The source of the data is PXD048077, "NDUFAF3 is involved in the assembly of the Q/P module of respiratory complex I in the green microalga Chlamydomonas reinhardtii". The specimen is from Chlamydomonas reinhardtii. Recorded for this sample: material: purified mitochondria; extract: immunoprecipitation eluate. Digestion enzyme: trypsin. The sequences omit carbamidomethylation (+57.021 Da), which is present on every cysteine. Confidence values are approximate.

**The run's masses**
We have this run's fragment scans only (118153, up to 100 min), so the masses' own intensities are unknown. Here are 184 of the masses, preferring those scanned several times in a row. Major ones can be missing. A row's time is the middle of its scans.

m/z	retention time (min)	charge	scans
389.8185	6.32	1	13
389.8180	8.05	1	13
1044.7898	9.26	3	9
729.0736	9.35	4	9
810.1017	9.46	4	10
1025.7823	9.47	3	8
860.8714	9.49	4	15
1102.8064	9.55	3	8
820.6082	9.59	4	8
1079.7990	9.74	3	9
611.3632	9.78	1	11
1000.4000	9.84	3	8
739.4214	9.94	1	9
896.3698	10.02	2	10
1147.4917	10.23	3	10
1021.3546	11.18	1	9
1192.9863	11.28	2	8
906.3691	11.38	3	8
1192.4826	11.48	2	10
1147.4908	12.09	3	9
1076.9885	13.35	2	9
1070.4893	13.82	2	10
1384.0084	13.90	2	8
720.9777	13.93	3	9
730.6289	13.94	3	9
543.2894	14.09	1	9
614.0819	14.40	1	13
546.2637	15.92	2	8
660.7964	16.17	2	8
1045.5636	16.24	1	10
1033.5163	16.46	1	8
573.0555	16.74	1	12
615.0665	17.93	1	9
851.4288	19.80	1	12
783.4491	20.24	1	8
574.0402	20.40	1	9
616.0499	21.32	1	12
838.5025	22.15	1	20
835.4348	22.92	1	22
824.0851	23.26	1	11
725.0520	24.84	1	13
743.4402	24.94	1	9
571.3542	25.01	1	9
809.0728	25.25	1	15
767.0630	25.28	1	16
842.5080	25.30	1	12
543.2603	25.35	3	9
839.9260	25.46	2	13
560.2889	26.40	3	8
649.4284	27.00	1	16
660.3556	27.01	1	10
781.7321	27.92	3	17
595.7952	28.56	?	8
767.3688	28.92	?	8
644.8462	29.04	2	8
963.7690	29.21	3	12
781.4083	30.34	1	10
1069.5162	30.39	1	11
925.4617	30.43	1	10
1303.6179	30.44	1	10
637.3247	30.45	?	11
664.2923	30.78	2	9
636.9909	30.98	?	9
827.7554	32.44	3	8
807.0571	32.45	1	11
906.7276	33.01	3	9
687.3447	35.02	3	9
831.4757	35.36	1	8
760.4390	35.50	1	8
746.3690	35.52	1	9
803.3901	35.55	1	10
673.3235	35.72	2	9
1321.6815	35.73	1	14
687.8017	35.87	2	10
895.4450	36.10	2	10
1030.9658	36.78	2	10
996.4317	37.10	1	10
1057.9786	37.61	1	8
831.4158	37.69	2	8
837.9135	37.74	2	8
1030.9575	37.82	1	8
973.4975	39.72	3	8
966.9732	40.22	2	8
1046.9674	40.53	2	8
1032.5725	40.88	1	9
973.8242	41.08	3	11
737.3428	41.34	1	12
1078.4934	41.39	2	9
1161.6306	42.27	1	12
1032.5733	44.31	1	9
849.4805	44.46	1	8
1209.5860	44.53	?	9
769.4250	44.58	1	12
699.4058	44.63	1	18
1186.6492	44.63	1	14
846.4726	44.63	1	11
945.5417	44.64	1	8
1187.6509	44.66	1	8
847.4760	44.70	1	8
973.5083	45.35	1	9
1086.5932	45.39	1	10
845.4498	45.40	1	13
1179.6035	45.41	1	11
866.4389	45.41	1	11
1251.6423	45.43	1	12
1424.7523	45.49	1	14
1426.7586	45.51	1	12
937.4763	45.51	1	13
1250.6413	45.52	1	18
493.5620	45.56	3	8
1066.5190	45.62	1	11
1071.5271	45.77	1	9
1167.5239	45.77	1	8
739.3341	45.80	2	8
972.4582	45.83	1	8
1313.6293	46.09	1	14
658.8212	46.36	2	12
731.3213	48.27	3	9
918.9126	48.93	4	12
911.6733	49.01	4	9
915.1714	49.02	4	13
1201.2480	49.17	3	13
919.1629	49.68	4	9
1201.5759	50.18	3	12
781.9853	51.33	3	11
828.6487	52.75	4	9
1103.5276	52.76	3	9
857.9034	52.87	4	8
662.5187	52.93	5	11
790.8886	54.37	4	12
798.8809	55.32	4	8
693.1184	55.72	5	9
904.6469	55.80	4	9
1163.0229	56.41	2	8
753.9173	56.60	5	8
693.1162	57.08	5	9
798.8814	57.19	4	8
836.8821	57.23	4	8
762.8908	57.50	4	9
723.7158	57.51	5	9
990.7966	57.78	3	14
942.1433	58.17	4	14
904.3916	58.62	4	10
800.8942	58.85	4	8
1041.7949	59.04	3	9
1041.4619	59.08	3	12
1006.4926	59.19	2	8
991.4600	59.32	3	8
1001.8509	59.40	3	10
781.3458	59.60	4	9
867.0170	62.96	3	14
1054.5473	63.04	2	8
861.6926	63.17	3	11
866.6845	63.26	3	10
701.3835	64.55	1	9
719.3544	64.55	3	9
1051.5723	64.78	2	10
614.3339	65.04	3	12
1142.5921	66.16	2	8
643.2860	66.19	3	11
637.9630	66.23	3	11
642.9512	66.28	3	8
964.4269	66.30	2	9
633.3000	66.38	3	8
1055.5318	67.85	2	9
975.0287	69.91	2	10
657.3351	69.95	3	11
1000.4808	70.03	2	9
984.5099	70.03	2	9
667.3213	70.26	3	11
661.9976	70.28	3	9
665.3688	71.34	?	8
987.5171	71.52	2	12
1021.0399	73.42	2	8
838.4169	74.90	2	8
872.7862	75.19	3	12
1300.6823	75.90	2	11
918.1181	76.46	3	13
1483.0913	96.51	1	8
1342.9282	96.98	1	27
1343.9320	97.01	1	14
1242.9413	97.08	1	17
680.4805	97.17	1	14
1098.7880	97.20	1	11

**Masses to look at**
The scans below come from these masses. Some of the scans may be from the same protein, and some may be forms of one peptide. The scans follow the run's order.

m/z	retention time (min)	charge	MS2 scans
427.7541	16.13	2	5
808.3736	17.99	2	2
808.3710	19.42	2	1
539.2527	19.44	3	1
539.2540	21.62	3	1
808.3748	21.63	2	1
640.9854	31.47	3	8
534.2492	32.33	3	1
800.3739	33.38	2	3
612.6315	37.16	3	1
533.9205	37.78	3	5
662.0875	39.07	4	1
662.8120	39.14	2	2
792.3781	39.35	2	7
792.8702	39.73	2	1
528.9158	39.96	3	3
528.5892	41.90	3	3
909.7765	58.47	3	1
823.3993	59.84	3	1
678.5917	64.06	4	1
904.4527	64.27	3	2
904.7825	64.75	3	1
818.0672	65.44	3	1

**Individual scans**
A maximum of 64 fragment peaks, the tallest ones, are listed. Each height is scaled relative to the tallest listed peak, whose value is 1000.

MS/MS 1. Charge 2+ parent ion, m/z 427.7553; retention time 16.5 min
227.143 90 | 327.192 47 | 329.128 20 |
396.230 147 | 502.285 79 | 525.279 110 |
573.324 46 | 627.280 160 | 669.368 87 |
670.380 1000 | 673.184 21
Annotated peaks: none made
Top candidate: unidentified

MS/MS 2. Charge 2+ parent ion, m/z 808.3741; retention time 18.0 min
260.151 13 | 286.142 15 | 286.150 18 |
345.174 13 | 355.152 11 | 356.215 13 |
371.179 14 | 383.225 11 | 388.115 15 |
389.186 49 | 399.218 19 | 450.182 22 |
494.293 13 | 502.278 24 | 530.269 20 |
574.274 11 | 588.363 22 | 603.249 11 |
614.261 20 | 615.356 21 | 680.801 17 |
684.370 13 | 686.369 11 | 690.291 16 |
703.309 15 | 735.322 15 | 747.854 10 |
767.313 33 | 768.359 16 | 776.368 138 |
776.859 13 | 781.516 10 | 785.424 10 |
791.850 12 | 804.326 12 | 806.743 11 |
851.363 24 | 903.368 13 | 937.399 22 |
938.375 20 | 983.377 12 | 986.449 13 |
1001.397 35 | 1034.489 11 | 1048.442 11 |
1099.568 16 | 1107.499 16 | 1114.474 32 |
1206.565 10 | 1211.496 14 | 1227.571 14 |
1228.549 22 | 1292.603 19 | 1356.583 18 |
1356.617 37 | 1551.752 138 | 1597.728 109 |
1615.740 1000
Annotated peaks: 345.174 (y3-17) | 371.179 (b3-18) | 389.186 (b3) | 502.278 (b4) | 615.356 (b5) | 684.370 (b6-18) | 735.322 (b12^2+) | 767.313 (y6) | 785.424 (b7-64) | 937.399 (y8-64) | 983.377 (y8-18) | 1001.397 (y8) | 1107.499 (b9) | 1114.474 (y9) | 1227.571 (y10) | 1292.603 (y11-64) | 1356.617 (y11) | 1615.740 (p)
Top candidate: MKELLSM(+15.99)EEM(+15.99)NTK (prob. 90%)
Protein: Uncharacterized protein (CHLRE_02g077200v5, A0A2K3E093)

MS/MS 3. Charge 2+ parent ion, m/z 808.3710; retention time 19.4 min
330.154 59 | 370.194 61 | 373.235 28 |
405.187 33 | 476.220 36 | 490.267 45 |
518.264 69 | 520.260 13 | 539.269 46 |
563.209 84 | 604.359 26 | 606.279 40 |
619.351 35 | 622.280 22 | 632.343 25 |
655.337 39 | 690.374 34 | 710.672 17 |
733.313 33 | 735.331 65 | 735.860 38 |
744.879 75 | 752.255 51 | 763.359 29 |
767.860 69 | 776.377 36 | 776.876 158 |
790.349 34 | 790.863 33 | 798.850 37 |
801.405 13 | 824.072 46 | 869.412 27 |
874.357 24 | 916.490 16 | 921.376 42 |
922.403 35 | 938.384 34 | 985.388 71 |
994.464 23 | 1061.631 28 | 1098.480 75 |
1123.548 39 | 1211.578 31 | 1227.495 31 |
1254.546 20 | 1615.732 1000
Annotated peaks: 405.187 (b3) | 476.220 (y4-17) | 490.267 (a4) | 518.264 (b4) | 606.279 (y10^2+) | 622.280 (y5) | 733.313 (y6-18) | 735.331 (b12^2+) | 776.377 (p-64^2+) | 985.388 (y8) | 994.464 (b8) | 1098.480 (y9) | 1211.578 (y10) | 1254.546 (b10) | 1615.732 (p)
Top candidate: M(+15.99)KELLSM(+15.99)EEMNTK (prob. 99%)
Protein: Uncharacterized protein (CHLRE_02g077200v5, A0A2K3E093)

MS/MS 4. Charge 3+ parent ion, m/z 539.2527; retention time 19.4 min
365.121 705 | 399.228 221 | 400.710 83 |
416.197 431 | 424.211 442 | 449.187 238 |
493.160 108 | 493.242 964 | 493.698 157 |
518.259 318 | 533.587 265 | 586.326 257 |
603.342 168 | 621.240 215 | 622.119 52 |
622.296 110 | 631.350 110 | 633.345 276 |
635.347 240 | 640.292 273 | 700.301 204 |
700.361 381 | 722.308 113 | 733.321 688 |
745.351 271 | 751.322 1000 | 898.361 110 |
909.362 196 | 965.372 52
Annotated peaks: 424.211 (b7-18^2+) | 493.160 (int. SM(+15.99)EE) | 493.242 (y4) | 518.259 (b4) | 622.296 (y5) | 631.350 (b5) | 700.361 (b6-18) | 733.321 (y6-18) | 751.322 (y6) | 898.361 (y7)
Top candidate: M(+15.99)KELLSM(+15.99)EEMNTK (prob. 99%)
Protein: Uncharacterized protein (CHLRE_02g077200v5, A0A2K3E093)

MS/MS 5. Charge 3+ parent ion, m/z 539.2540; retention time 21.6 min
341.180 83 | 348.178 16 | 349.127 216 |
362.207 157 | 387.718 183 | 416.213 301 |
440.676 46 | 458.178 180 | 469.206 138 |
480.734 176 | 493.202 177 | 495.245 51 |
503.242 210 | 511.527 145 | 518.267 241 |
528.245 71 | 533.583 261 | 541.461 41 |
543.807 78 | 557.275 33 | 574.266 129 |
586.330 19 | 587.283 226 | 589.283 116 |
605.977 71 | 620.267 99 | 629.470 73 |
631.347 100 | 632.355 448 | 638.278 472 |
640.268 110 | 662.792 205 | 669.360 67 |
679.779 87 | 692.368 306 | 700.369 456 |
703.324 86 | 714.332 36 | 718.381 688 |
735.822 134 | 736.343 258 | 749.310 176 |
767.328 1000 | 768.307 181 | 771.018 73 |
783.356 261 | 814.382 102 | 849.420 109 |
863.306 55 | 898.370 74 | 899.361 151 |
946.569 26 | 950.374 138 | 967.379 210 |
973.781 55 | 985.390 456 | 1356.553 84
The same precursor as scan 4, but 2 min later. A modification may sit on another residue here, which would move the fragments between the two sites. The peaks in common include scan 4's b4, b5 and y7.
Annotated peaks: 341.180 (b3-64) | 362.207 (y3) | 416.213 (b7-18^2+) | 440.676 (y7-18^2+) | 480.734 (b8-18^2+) | 493.202 (y8^2+) | 518.267 (b4) | 533.583 (p-17^3+) | 620.267 (y5-18) | 631.347 (b5) | 638.278 (y5) | 700.369 (b6-18) | 703.324 (y6-64) | 718.381 (b6) | 749.310 (y6-18) | 767.328 (y6) | 849.420 (b7) | 898.370 (y7) | 967.379 (y8-18) | 985.390 (y8)
Top candidate: M(+15.99)KELLSMEEM(+15.99)NTK (prob. 99%)
Protein: Uncharacterized protein (CHLRE_02g077200v5, A0A2K3E093)

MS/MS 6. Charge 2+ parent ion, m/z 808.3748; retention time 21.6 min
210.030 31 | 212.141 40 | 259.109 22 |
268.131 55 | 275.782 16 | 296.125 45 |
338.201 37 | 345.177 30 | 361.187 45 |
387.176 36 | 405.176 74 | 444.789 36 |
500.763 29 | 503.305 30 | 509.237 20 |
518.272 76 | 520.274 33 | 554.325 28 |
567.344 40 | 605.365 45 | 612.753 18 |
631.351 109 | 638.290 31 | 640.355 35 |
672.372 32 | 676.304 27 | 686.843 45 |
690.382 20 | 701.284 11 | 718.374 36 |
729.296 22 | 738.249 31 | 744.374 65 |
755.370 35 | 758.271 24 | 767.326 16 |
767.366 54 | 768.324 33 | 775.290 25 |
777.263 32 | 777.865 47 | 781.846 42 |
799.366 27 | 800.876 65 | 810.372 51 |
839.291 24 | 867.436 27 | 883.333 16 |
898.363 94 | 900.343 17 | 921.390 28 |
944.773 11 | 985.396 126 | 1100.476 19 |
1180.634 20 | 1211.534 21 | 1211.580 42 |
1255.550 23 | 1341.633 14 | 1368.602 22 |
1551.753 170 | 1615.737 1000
The same neutral mass as scan 4, in a different charge state, but 2 min later. A modification may sit on another residue here, which would move the fragments between the two sites. Shared peaks include that scan's b4, b5 and y7.
Annotated peaks: 212.141 (b2-64) | 259.109 (b2-17) | 345.177 (y3-17) | 387.176 (b3-18) | 405.176 (b3) | 509.237 (y4) | 518.272 (b4) | 631.351 (b5) | 638.290 (y5) | 718.374 (b6) | 767.326 (y6) | 799.366 (p-18^2+) | 898.363 (y7) | 985.396 (y8) | 1211.580 (y10) | 1368.602 (b11) | 1615.737 (p)
Top candidate: M(+15.99)KELLSMEEM(+15.99)NTK (prob. 99%)
Protein: Uncharacterized protein (CHLRE_02g077200v5, A0A2K3E093)

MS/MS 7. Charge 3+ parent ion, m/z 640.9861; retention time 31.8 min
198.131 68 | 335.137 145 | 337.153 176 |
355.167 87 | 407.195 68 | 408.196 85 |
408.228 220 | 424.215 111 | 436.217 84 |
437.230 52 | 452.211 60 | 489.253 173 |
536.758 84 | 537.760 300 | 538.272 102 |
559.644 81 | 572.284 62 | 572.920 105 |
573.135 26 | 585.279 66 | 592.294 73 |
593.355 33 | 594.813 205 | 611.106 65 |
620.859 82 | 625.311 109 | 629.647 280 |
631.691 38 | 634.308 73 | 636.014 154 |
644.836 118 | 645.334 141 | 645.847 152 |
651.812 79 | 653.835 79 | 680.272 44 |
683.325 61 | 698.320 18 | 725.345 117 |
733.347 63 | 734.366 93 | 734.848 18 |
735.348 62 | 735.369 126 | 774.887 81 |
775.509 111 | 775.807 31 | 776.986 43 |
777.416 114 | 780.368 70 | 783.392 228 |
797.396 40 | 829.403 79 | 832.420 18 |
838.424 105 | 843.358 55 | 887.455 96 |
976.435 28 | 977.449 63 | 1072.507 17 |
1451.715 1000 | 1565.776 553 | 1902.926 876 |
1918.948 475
Annotated peaks: none made
Top candidate: no reliable match

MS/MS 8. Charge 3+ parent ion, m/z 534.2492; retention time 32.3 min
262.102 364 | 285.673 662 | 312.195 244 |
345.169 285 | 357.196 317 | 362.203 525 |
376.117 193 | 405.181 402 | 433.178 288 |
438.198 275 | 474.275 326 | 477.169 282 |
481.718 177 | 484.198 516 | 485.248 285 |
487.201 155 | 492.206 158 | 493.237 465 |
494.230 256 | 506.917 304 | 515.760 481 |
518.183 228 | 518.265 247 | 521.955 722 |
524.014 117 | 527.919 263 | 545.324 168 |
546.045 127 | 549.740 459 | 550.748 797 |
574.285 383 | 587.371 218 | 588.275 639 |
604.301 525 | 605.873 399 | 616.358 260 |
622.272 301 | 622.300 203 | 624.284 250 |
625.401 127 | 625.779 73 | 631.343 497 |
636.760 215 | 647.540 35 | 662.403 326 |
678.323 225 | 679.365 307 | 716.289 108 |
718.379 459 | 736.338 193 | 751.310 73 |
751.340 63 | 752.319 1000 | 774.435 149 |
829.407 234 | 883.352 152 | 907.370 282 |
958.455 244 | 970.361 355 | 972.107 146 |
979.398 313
Annotated peaks: 405.181 (b3) | 433.178 (y7-18^2+) | 494.230 (y4) | 518.265 (b4) | 631.343 (b5) | 718.379 (b6) | 752.319 (y6) | 883.352 (y7)
Top candidate: M(+15.99)KELLSMEEMN(+0.98)TK (prob. 35%) or something else (prob. 65%)
Protein: Uncharacterized protein (CHLRE_02g077200v5, A0A2K3E093), if the peptide is right

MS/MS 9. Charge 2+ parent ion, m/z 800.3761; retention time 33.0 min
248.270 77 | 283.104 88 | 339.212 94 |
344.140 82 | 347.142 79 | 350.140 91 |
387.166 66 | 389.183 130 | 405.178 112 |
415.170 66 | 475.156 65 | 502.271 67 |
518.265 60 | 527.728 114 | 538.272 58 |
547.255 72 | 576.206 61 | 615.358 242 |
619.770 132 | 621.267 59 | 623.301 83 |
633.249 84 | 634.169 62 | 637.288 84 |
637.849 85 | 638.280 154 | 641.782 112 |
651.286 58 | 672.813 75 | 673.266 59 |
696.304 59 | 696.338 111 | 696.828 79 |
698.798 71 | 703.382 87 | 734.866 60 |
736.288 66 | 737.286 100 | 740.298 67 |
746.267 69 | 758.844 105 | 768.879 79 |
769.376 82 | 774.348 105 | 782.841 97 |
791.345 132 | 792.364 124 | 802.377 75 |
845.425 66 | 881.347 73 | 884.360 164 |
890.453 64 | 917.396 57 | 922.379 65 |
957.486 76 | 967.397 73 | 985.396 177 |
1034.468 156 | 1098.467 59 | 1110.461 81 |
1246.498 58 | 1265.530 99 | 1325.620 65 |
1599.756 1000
Against scan 3, this peptide measures about 15.99 Da lighter. Recurring here: that scan's y8 and y9. Shifted by that mass: scan 3's b4 to 502.271.
Annotated peaks: 389.183 (b3) | 502.271 (b4) | 615.358 (b5) | 619.770 (b10^2+) | 621.267 (y5-17) | 638.280 (y5) | 734.866 (y12^2+) | 881.347 (y7-17) | 967.397 (y8-18) | 985.396 (y8) | 1098.467 (y9)
Top candidate: MKELLSMEEM(+15.99)NTK (prob. 95%)
Protein: Uncharacterized protein (CHLRE_02g077200v5, A0A2K3E093)

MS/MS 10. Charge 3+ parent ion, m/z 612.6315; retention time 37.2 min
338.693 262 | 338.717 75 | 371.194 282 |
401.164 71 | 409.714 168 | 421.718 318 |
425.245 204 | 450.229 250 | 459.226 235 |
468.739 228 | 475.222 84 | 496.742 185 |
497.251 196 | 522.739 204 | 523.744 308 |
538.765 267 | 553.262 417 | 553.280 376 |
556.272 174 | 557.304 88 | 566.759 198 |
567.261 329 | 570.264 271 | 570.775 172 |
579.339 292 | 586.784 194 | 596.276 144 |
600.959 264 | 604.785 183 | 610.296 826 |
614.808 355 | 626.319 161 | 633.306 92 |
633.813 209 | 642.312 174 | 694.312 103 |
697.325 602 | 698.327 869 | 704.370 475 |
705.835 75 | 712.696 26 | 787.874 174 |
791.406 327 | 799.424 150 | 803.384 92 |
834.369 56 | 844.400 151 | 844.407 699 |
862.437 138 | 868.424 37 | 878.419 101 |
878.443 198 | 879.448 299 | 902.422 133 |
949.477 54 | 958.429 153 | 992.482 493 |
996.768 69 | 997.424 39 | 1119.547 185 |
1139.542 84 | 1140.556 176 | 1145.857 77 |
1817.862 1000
Annotated peaks: 425.245 (b5-18) | 459.226 (b11-18^2+) | 496.742 (b12^2+) | 553.280 (y5) | 557.304 (b7) | 566.759 (y12^2+) | 604.785 (b14-18^2+) | 610.296 (y6) | 633.306 (b15-18^2+) | 642.312 (b15^2+) | 697.325 (y7) | 704.370 (b8) | 787.874 (b18^2+) | 791.406 (b9) | 844.400 (y8) | 878.443 (b10) | 958.429 (y10) | 992.482 (b12) | 1139.542 (b13)
Top candidate: KGSLGGGFSSGGFSGGSFSR (prob. 90%)

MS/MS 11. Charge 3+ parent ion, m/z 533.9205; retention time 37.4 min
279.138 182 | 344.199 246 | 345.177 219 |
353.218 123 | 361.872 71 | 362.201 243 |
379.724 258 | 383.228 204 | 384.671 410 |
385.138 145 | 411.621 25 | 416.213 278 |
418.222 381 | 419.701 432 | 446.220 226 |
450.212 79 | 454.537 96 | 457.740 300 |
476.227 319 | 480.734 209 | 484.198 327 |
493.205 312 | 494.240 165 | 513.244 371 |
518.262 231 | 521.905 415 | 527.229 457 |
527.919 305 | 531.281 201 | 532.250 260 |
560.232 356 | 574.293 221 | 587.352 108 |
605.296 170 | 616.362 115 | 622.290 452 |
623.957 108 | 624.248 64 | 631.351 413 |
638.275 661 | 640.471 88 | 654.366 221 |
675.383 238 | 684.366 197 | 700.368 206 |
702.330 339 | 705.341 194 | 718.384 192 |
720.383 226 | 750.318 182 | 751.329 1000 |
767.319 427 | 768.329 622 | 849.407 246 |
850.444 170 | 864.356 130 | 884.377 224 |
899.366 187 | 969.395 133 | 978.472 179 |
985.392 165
Against scan 3, the neutral mass is about 15.99 Da lighter. The peaks in common include scan 3's b4 and y5. Shifted by that mass: scan 3's b8 to 978.472, y8 to 969.395.
Annotated peaks: 344.199 (y3-18) | 345.177 (y3-17) | 362.201 (y3) | 416.213 (b7-18^2+) | 480.734 (b8-18^2+) | 518.262 (b4) | 527.919 (p-18^3+) | 622.290 (y5) | 631.351 (b5) | 700.368 (b6-18) | 718.384 (b6) | 751.329 (y6) | 849.407 (b7) | 864.356 (y7-18) | 969.395 (y8) | 978.472 (b8)
Top candidate: M(+15.99)KELLSMEEMNTK (prob. 99%)
Protein: Uncharacterized protein (CHLRE_02g077200v5, A0A2K3E093)

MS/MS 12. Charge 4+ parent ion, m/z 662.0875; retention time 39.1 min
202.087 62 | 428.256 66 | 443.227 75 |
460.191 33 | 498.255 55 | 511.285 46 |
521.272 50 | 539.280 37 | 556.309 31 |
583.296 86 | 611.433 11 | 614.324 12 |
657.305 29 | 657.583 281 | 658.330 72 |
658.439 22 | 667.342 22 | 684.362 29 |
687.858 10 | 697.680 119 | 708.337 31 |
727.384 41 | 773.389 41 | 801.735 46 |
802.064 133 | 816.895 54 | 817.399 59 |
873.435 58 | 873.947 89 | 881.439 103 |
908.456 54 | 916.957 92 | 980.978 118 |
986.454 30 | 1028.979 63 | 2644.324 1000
Annotated peaks: 443.227 (b4) | 539.280 (b5-17) | 556.309 (b5) | 657.583 (p-17^4+) | 667.342 (b6-17) | 684.362 (b6) | 773.389 (y14^2+) | 801.735 (y22^3+) | 802.064 (y22^3+ iso1) | 816.895 (y15^2+) | 817.399 (y15^2+ iso1) | 873.435 (y16^2+) | 881.439 (b8-18) | 908.456 (y17-17^2+) | 916.957 (y17^2+) | 980.978 (y18^2+) | 2644.324 (p)
Top candidate: QISNLQQSISDAEQ(+0.98)RGENALKDAK via the M+1 peak (prob. 85%) or something else (prob. 15%)

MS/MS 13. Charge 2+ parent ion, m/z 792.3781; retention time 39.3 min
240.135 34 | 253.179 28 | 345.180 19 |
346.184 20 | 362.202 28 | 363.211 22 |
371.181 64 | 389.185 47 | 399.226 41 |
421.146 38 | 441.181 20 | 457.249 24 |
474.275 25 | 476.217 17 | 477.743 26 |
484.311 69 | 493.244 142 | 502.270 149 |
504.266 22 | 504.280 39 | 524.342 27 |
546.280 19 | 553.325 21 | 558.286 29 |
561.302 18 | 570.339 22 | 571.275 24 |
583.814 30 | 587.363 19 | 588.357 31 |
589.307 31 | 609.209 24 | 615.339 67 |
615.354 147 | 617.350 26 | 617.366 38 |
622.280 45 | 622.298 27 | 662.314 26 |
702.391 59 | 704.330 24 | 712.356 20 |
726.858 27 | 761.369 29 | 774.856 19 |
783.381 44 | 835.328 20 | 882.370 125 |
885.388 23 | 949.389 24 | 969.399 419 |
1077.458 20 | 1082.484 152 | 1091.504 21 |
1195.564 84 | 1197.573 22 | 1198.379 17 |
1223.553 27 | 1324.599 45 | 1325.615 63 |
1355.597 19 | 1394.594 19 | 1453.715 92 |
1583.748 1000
Against scan 9, the neutral mass is about 16.00 Da lighter. Recurring here: scan 9's b3, b4 and b5. Moved by the same mass, divided by the ion's charge: scan 9's y5 to 622.280, y8 to 969.399, y9 to 1082.484, y12^2+ to 726.858.
Annotated peaks: 345.180 (y3-17) | 362.202 (y3) | 389.185 (b3) | 474.275 (a4) | 476.217 (y4-17) | 484.311 (int. KELL) | 493.244 (y4) | 502.270 (b4) | 615.354 (b5) | 622.280 (y5) | 702.391 (b6) | 726.858 (y12^2+) | 783.381 (p-18^2+) | 882.370 (y7) | 969.399 (y8) | 1082.484 (y9) | 1091.504 (b9) | 1195.564 (y10) | 1324.599 (y11) | 1583.748 (p)
Top candidate: MKELLSMEEMNTK (prob. 99%)
Protein: Uncharacterized protein (CHLRE_02g077200v5, A0A2K3E093)

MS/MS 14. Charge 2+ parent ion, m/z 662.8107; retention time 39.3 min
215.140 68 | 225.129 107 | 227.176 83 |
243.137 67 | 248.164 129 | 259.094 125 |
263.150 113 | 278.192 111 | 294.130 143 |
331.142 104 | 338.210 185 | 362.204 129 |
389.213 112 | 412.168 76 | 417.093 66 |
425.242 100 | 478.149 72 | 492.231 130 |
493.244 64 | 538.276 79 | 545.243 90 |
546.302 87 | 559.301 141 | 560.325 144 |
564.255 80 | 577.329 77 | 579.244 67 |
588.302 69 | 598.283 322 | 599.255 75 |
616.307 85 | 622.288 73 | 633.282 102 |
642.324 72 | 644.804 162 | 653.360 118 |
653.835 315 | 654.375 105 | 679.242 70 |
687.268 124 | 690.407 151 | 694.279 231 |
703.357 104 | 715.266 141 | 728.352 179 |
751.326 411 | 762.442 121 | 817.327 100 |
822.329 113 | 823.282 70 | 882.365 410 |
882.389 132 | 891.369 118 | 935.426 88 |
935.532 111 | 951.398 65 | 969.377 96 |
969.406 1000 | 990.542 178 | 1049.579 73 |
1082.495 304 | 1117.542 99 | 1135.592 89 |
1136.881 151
Against scan 13, the neutral mass is about 259.13 Da lighter. Recurring here: that scan's y3, y4, y5, y7, y8 and y9. Shifted by that mass: scan 13's b4 to 243.137 (b2 here).
Annotated peaks: 215.140 (a2) | 243.137 (b2) | 248.164 (y2) | 338.210 (b3-18) | 362.204 (y3) | 425.242 (b4-18) | 493.244 (y4) | 598.283 (y10^2+) | 622.288 (y5) | 751.326 (y6) | 882.365 (y7) | 951.398 (y8-18) | 969.406 (y8) | 1082.495 (y9)
Top candidate: ELLSMEEMNTK (prob. 99%)
Protein: Uncharacterized protein (CHLRE_02g077200v5, A0A2K3E093)

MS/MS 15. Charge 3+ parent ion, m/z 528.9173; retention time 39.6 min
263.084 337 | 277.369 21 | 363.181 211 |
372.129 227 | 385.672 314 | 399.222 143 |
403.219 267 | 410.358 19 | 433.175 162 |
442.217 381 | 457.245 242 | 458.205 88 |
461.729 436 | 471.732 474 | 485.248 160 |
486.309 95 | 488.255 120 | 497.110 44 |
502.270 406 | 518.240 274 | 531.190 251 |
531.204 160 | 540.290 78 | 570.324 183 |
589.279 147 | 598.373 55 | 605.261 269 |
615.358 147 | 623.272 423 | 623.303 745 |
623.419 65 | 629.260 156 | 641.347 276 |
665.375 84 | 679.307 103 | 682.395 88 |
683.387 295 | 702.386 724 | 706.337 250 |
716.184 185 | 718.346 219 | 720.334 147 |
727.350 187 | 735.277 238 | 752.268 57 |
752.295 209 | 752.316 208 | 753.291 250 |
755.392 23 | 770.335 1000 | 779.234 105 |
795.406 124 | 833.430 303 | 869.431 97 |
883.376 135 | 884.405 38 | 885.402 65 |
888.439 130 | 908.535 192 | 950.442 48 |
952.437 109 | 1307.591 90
Against scan 13, the neutral mass is about 0.99 Da heavier. The peaks in common include that scan's b4, b5 and b6. Shifted by that mass, divided by the ion's charge: scan 13's y5 to 623.272, y12^2+ to 727.350.
Annotated peaks: 433.175 (y7-18^2+) | 485.248 (b4-17) | 502.270 (b4) | 605.261 (y5-18) | 615.358 (b5) | 623.272 (y5) | 702.386 (b6) | 718.346 (y12-18^2+) | 727.350 (y12^2+) | 752.316 (y6) | 833.430 (b7) | 1307.591 (y11-18)
Top candidate: MKELLSMEEMN(+0.98)TK (prob. 90%)
Protein: Uncharacterized protein (CHLRE_02g077200v5, A0A2K3E093)

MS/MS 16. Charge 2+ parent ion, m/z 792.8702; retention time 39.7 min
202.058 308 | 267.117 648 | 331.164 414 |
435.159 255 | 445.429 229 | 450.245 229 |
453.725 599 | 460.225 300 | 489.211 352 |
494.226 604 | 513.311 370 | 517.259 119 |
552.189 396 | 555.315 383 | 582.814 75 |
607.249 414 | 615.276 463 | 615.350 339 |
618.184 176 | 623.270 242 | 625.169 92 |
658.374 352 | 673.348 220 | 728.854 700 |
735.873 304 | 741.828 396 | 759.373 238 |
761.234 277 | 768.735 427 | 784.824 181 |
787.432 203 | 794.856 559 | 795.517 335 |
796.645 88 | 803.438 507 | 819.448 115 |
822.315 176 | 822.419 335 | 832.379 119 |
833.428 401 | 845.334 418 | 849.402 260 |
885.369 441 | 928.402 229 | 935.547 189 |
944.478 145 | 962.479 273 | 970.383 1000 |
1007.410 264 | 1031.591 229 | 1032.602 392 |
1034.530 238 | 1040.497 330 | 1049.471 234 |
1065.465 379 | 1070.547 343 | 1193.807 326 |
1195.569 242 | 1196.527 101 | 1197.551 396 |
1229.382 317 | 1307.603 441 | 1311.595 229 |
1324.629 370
Annotated peaks: none made
Top candidate: unassigned

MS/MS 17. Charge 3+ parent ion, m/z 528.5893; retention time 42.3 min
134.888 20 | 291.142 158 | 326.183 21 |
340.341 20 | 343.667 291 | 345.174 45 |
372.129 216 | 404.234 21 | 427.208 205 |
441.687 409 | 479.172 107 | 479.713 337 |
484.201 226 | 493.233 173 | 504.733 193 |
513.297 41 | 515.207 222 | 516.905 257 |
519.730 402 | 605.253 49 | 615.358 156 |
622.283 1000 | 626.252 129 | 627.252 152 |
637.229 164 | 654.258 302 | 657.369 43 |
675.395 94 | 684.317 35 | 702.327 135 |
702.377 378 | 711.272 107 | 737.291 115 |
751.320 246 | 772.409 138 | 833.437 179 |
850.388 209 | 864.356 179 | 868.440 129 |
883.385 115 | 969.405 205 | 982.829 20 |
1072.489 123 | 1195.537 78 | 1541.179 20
The same neutral mass as scan 13, at another charge, but 3 min later. The peaks in common include that scan's b5, b6, y5 and y8.
Annotated peaks: 345.174 (y3-17) | 441.687 (y7^2+) | 605.253 (y5-17) | 615.358 (b5) | 622.283 (y5) | 702.377 (b6) | 751.320 (y6) | 833.437 (b7) | 864.356 (y7-18) | 969.405 (y8)
Top candidate: MKELLSMEEMNTK (prob. 90%)
Protein: Uncharacterized protein (CHLRE_02g077200v5, A0A2K3E093)

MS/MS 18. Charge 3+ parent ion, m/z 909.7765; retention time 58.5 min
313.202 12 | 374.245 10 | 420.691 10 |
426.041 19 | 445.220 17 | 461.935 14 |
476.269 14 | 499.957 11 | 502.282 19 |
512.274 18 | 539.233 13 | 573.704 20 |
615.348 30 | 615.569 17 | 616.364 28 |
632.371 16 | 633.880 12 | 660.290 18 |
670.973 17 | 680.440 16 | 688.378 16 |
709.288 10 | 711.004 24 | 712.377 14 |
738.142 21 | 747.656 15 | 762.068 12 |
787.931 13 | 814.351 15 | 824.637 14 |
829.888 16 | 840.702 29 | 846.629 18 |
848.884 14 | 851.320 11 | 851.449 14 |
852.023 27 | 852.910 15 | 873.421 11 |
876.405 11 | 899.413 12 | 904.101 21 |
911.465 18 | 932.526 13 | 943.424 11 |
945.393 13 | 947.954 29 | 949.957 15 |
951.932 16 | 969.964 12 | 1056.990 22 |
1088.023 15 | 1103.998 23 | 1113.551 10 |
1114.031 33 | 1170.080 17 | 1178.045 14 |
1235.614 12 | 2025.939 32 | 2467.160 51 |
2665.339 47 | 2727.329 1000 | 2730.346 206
Annotated peaks: 374.245 (y3) | 615.348 (b5) | 688.378 (y12^2+) | 848.884 (b14^2+) | 899.413 (b15^2+) | 904.101 (p-17^3+) | 947.954 (y16^2+) | 1056.990 (b18^2+) | 1113.551 (y19^2+) | 1170.080 (y20^2+) | 2025.939 (y17) | 2467.160 (b21) | 2727.329 (p)
Top candidate: MKELLSMEEM(+15.99)NTKDTSLDQLLNK (prob. 75%) or MKELLSM(+15.99)EEMNTKDTSLDQLLNK (prob. 15%)
Too few site-determining ions to place the modification firmly.
Protein: Uncharacterized protein (CHLRE_02g077200v5, A0A2K3E093)

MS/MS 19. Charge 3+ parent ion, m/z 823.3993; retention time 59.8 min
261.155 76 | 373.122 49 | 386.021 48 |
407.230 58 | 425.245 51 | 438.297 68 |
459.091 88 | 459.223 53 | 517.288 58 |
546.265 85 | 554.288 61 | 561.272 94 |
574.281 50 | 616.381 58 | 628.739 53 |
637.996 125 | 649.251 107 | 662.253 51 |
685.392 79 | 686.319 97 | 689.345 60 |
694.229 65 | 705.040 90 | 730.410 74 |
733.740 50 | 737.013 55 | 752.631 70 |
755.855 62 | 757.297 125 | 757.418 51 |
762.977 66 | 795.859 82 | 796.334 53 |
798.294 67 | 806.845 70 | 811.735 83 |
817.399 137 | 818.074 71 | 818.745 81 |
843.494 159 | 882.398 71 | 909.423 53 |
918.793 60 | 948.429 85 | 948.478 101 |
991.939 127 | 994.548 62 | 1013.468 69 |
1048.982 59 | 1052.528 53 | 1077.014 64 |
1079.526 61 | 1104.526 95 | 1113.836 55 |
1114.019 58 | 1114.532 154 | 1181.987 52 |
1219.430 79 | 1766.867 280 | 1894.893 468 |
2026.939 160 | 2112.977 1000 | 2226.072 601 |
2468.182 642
Compared with scan 14, the neutral mass is about 1143.57 Da heavier. Shifted by that mass: scan 14's y6 to 1894.893 (y16 here), y8 to 2112.977 (y18 here), y9 to 2226.072 (y19 here).
Annotated peaks: 261.155 (y2) | 425.245 (b4-18) | 459.223 (int. NTKD) | 574.281 (b5) | 730.410 (y6) | 817.399 (p-18^3+) | 843.494 (y7) | 1013.468 (y17^2+) | 1104.526 (b19^2+) | 1894.893 (y16) | 2112.977 (y18) | 2226.072 (y19) | 2468.182 (p)
Top candidate: ELLSMEEM(+15.99)NTKDTSLDQLLNK (prob. 70%) or ELLSM(+15.99)EEMNTKDTSLDQLLNK (prob. 15%)
Too few site-determining ions to place the modification firmly.
Protein: Uncharacterized protein (CHLRE_02g077200v5, A0A2K3E093)

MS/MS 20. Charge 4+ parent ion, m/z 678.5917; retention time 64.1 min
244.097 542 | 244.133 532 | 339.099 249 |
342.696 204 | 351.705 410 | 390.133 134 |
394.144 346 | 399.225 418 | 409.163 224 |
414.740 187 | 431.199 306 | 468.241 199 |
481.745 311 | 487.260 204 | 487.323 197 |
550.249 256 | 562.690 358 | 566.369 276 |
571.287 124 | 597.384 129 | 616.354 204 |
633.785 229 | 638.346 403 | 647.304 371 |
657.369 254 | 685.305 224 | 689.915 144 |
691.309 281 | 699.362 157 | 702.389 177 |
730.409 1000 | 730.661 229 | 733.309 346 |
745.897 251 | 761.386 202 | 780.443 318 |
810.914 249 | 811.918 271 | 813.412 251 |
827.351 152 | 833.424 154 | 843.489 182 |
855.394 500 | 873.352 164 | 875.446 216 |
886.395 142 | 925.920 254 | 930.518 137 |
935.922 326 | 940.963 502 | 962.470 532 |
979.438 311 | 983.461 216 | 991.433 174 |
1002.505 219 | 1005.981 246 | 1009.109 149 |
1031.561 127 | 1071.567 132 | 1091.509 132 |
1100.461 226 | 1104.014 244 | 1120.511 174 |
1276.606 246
Annotated peaks: 244.133 (y2-17) | 342.696 (b6-18^2+) | 390.133 (int. MEE) | 481.745 (b8^2+) | 487.323 (y4) | 702.389 (b6) | 730.409 (y6) | 810.914 (y14^2+) | 833.424 (b7) | 843.489 (y7) | 875.446 (y15^2+) | 925.920 (b16-18^2+) | 930.518 (y8) | 962.470 (b8) | 1031.561 (y9) | 1091.509 (b9) | 1104.014 (b19-18^2+)
Top candidate: MKELLSMEEMNTKDTSLDQLLNK (prob. 90%)
Protein: Uncharacterized protein (CHLRE_02g077200v5, A0A2K3E093)

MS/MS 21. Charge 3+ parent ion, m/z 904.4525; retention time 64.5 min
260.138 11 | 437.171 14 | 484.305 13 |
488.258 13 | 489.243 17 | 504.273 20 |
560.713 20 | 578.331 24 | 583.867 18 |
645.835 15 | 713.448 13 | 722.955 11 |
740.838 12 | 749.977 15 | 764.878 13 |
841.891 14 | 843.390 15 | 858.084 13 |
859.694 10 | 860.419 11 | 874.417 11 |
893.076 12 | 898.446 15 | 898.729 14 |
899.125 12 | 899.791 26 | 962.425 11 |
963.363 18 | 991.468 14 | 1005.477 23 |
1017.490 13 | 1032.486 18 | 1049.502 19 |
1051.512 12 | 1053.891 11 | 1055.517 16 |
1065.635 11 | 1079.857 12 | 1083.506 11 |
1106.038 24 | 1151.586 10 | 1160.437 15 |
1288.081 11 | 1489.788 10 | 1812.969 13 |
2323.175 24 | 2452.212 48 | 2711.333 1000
Relative to scan 13, this peptide measures about 1127.59 Da heavier. Moved by the same mass: scan 13's y3 to 1489.788 (y13 here), y10 to 2323.175 (y20 here), y11 to 2452.212 (y21 here).
Annotated peaks: 260.138 (b2) | 898.446 (p-18^3+) | 991.468 (b17^2+) | 1005.477 (y17^2+) | 1489.788 (y13) | 2323.175 (y20) | 2452.212 (y21) | 2711.333 (p)
Top candidate: MKELLSMEEMNTKDTSLDQLLNK (prob. 60%) or something else (prob. 40%)
Protein: Uncharacterized protein (CHLRE_02g077200v5, A0A2K3E093), if the peptide is right

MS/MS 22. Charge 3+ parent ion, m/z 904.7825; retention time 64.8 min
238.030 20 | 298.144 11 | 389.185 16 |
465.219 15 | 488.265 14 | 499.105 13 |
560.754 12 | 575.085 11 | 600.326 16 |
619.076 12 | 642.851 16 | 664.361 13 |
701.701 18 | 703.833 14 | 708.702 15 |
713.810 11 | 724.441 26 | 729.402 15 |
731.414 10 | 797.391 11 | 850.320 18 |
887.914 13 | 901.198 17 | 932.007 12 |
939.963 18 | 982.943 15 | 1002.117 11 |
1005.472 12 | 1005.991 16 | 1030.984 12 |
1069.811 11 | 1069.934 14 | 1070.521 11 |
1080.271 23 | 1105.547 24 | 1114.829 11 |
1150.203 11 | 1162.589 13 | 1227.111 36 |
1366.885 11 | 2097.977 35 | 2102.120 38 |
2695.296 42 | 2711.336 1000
Annotated peaks: 389.185 (b3) | 731.414 (y6) | 982.943 (b17-17^2+) | 1005.991 (y17^2+) | 1162.589 (y20^2+) | 1227.111 (y21^2+) | 2097.977 (y18)
Top candidate: MKELLSMEEMNTKDTSLDQLLN(+0.98)K (prob. 35%) or MKELLSMEEMNTKDTSLDQ(+0.98)LLNK (prob. 15%) or something else (prob. 50%)
Too few site-determining ions to place the modification firmly.
Protein: Uncharacterized protein (CHLRE_02g077200v5, A0A2K3E093), if the peptide is right

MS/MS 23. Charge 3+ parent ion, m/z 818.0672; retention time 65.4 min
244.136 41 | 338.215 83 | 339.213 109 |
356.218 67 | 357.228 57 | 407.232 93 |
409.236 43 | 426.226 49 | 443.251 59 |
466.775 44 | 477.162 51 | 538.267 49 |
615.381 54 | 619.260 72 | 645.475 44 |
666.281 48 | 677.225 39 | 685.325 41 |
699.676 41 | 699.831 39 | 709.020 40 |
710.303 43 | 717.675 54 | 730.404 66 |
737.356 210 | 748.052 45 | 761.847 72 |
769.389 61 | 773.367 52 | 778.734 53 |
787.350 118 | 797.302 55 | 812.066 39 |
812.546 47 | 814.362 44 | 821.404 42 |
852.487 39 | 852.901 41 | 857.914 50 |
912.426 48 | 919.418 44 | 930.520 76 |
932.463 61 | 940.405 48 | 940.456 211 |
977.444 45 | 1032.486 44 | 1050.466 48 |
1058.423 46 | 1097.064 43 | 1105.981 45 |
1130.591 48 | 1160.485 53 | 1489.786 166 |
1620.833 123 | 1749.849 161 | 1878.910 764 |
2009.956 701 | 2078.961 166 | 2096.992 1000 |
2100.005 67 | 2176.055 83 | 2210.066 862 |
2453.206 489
Against scan 14, the neutral mass is about 1127.57 Da heavier. Shifted by that mass: that scan's y3 to 1489.786 (y13 here), y4 to 1620.833 (y14 here), y5 to 1749.849 (y15 here), y6 to 1878.910 (y16 here), y7 to 2009.956 (y17 here).
Annotated peaks: 356.218 (b3) | 443.251 (b4) | 477.162 (int. SMEE) | 615.381 (y5) | 685.325 (b6-18) | 730.404 (y6) | 737.356 (y19^3+) | 761.847 (b13^2+) | 812.066 (p-18^3+) | 814.362 (b7-18) | 852.901 (b15-18^2+) | 919.418 (b16^2+) | 930.520 (y8) | 1160.485 (b10-18) | 1489.786 (y13) | 1620.833 (y14) | 1749.849 (y15) | 1878.910 (y16) | 2009.956 (y17) | 2078.961 (b18) | 2096.992 (y18) | 2210.066 (y19)
Top candidate: ELLSMEEMNTKDTSLDQLLNK (prob. 99%)
Protein: Uncharacterized protein (CHLRE_02g077200v5, A0A2K3E093)

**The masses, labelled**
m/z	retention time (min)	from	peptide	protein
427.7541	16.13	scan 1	no label	-
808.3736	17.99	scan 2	MKELLSM(+15.99)EEM(+15.99)NTK	Uncharacterized protein (A0A2K3E093)
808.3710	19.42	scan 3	M(+15.99)KELLSM(+15.99)EEMNTK	Uncharacterized protein (A0A2K3E093)
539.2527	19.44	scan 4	M(+15.99)KELLSM(+15.99)EEMNTK	Uncharacterized protein (A0A2K3E093)
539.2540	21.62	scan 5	M(+15.99)KELLSMEEM(+15.99)NTK	Uncharacterized protein (A0A2K3E093)
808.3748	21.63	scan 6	M(+15.99)KELLSMEEM(+15.99)NTK	Uncharacterized protein (A0A2K3E093)
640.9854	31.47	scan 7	no label	-
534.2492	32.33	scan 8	M(+15.99)KELLSMEEMN(+0.98)TK (only a guess)	Uncharacterized protein (A0A2K3E093), if the peptide is right
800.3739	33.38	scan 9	MKELLSMEEM(+15.99)NTK	Uncharacterized protein (A0A2K3E093)
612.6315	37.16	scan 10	KGSLGGGFSSGGFSGGSFSR	-
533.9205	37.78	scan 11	M(+15.99)KELLSMEEMNTK	Uncharacterized protein (A0A2K3E093)
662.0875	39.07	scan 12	QISNLQQSISDAEQ(+0.98)RGENALKDAK via the M+1 peak	-
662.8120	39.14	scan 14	ELLSMEEMNTK	Uncharacterized protein (A0A2K3E093)
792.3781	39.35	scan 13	MKELLSMEEMNTK	Uncharacterized protein (A0A2K3E093)
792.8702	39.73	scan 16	no label	-
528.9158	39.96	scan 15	MKELLSMEEMN(+0.98)TK	Uncharacterized protein (A0A2K3E093)
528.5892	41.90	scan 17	MKELLSMEEMNTK	Uncharacterized protein (A0A2K3E093)
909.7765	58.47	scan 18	MKELLSMEEM(+15.99)NTKDTSLDQLLNK (site uncertain)	Uncharacterized protein (A0A2K3E093)
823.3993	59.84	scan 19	ELLSMEEM(+15.99)NTKDTSLDQLLNK (site uncertain)	Uncharacterized protein (A0A2K3E093)
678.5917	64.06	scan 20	MKELLSMEEMNTKDTSLDQLLNK	Uncharacterized protein (A0A2K3E093)
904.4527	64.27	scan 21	MKELLSMEEMNTKDTSLDQLLNK (uncertain)	Uncharacterized protein (A0A2K3E093), if the peptide is right
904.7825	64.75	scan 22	MKELLSMEEMNTKDTSLDQLLN(+0.98)K (only a guess)	Uncharacterized protein (A0A2K3E093), if the peptide is right
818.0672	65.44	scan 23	ELLSMEEMNTKDTSLDQLLNK	Uncharacterized protein (A0A2K3E093)

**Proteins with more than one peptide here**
- Scans 2, 3, 4, 5, 6, 9, 11, 13, 14, 15, 17, 18, 19, 20 and 23: 4 peptides of Uncharacterized protein (CHLRE_02g077200v5, A0A2K3E093). These scans cover residues 1-23 of its 273 residues. Scans 8, 21 and 22 may belong here too.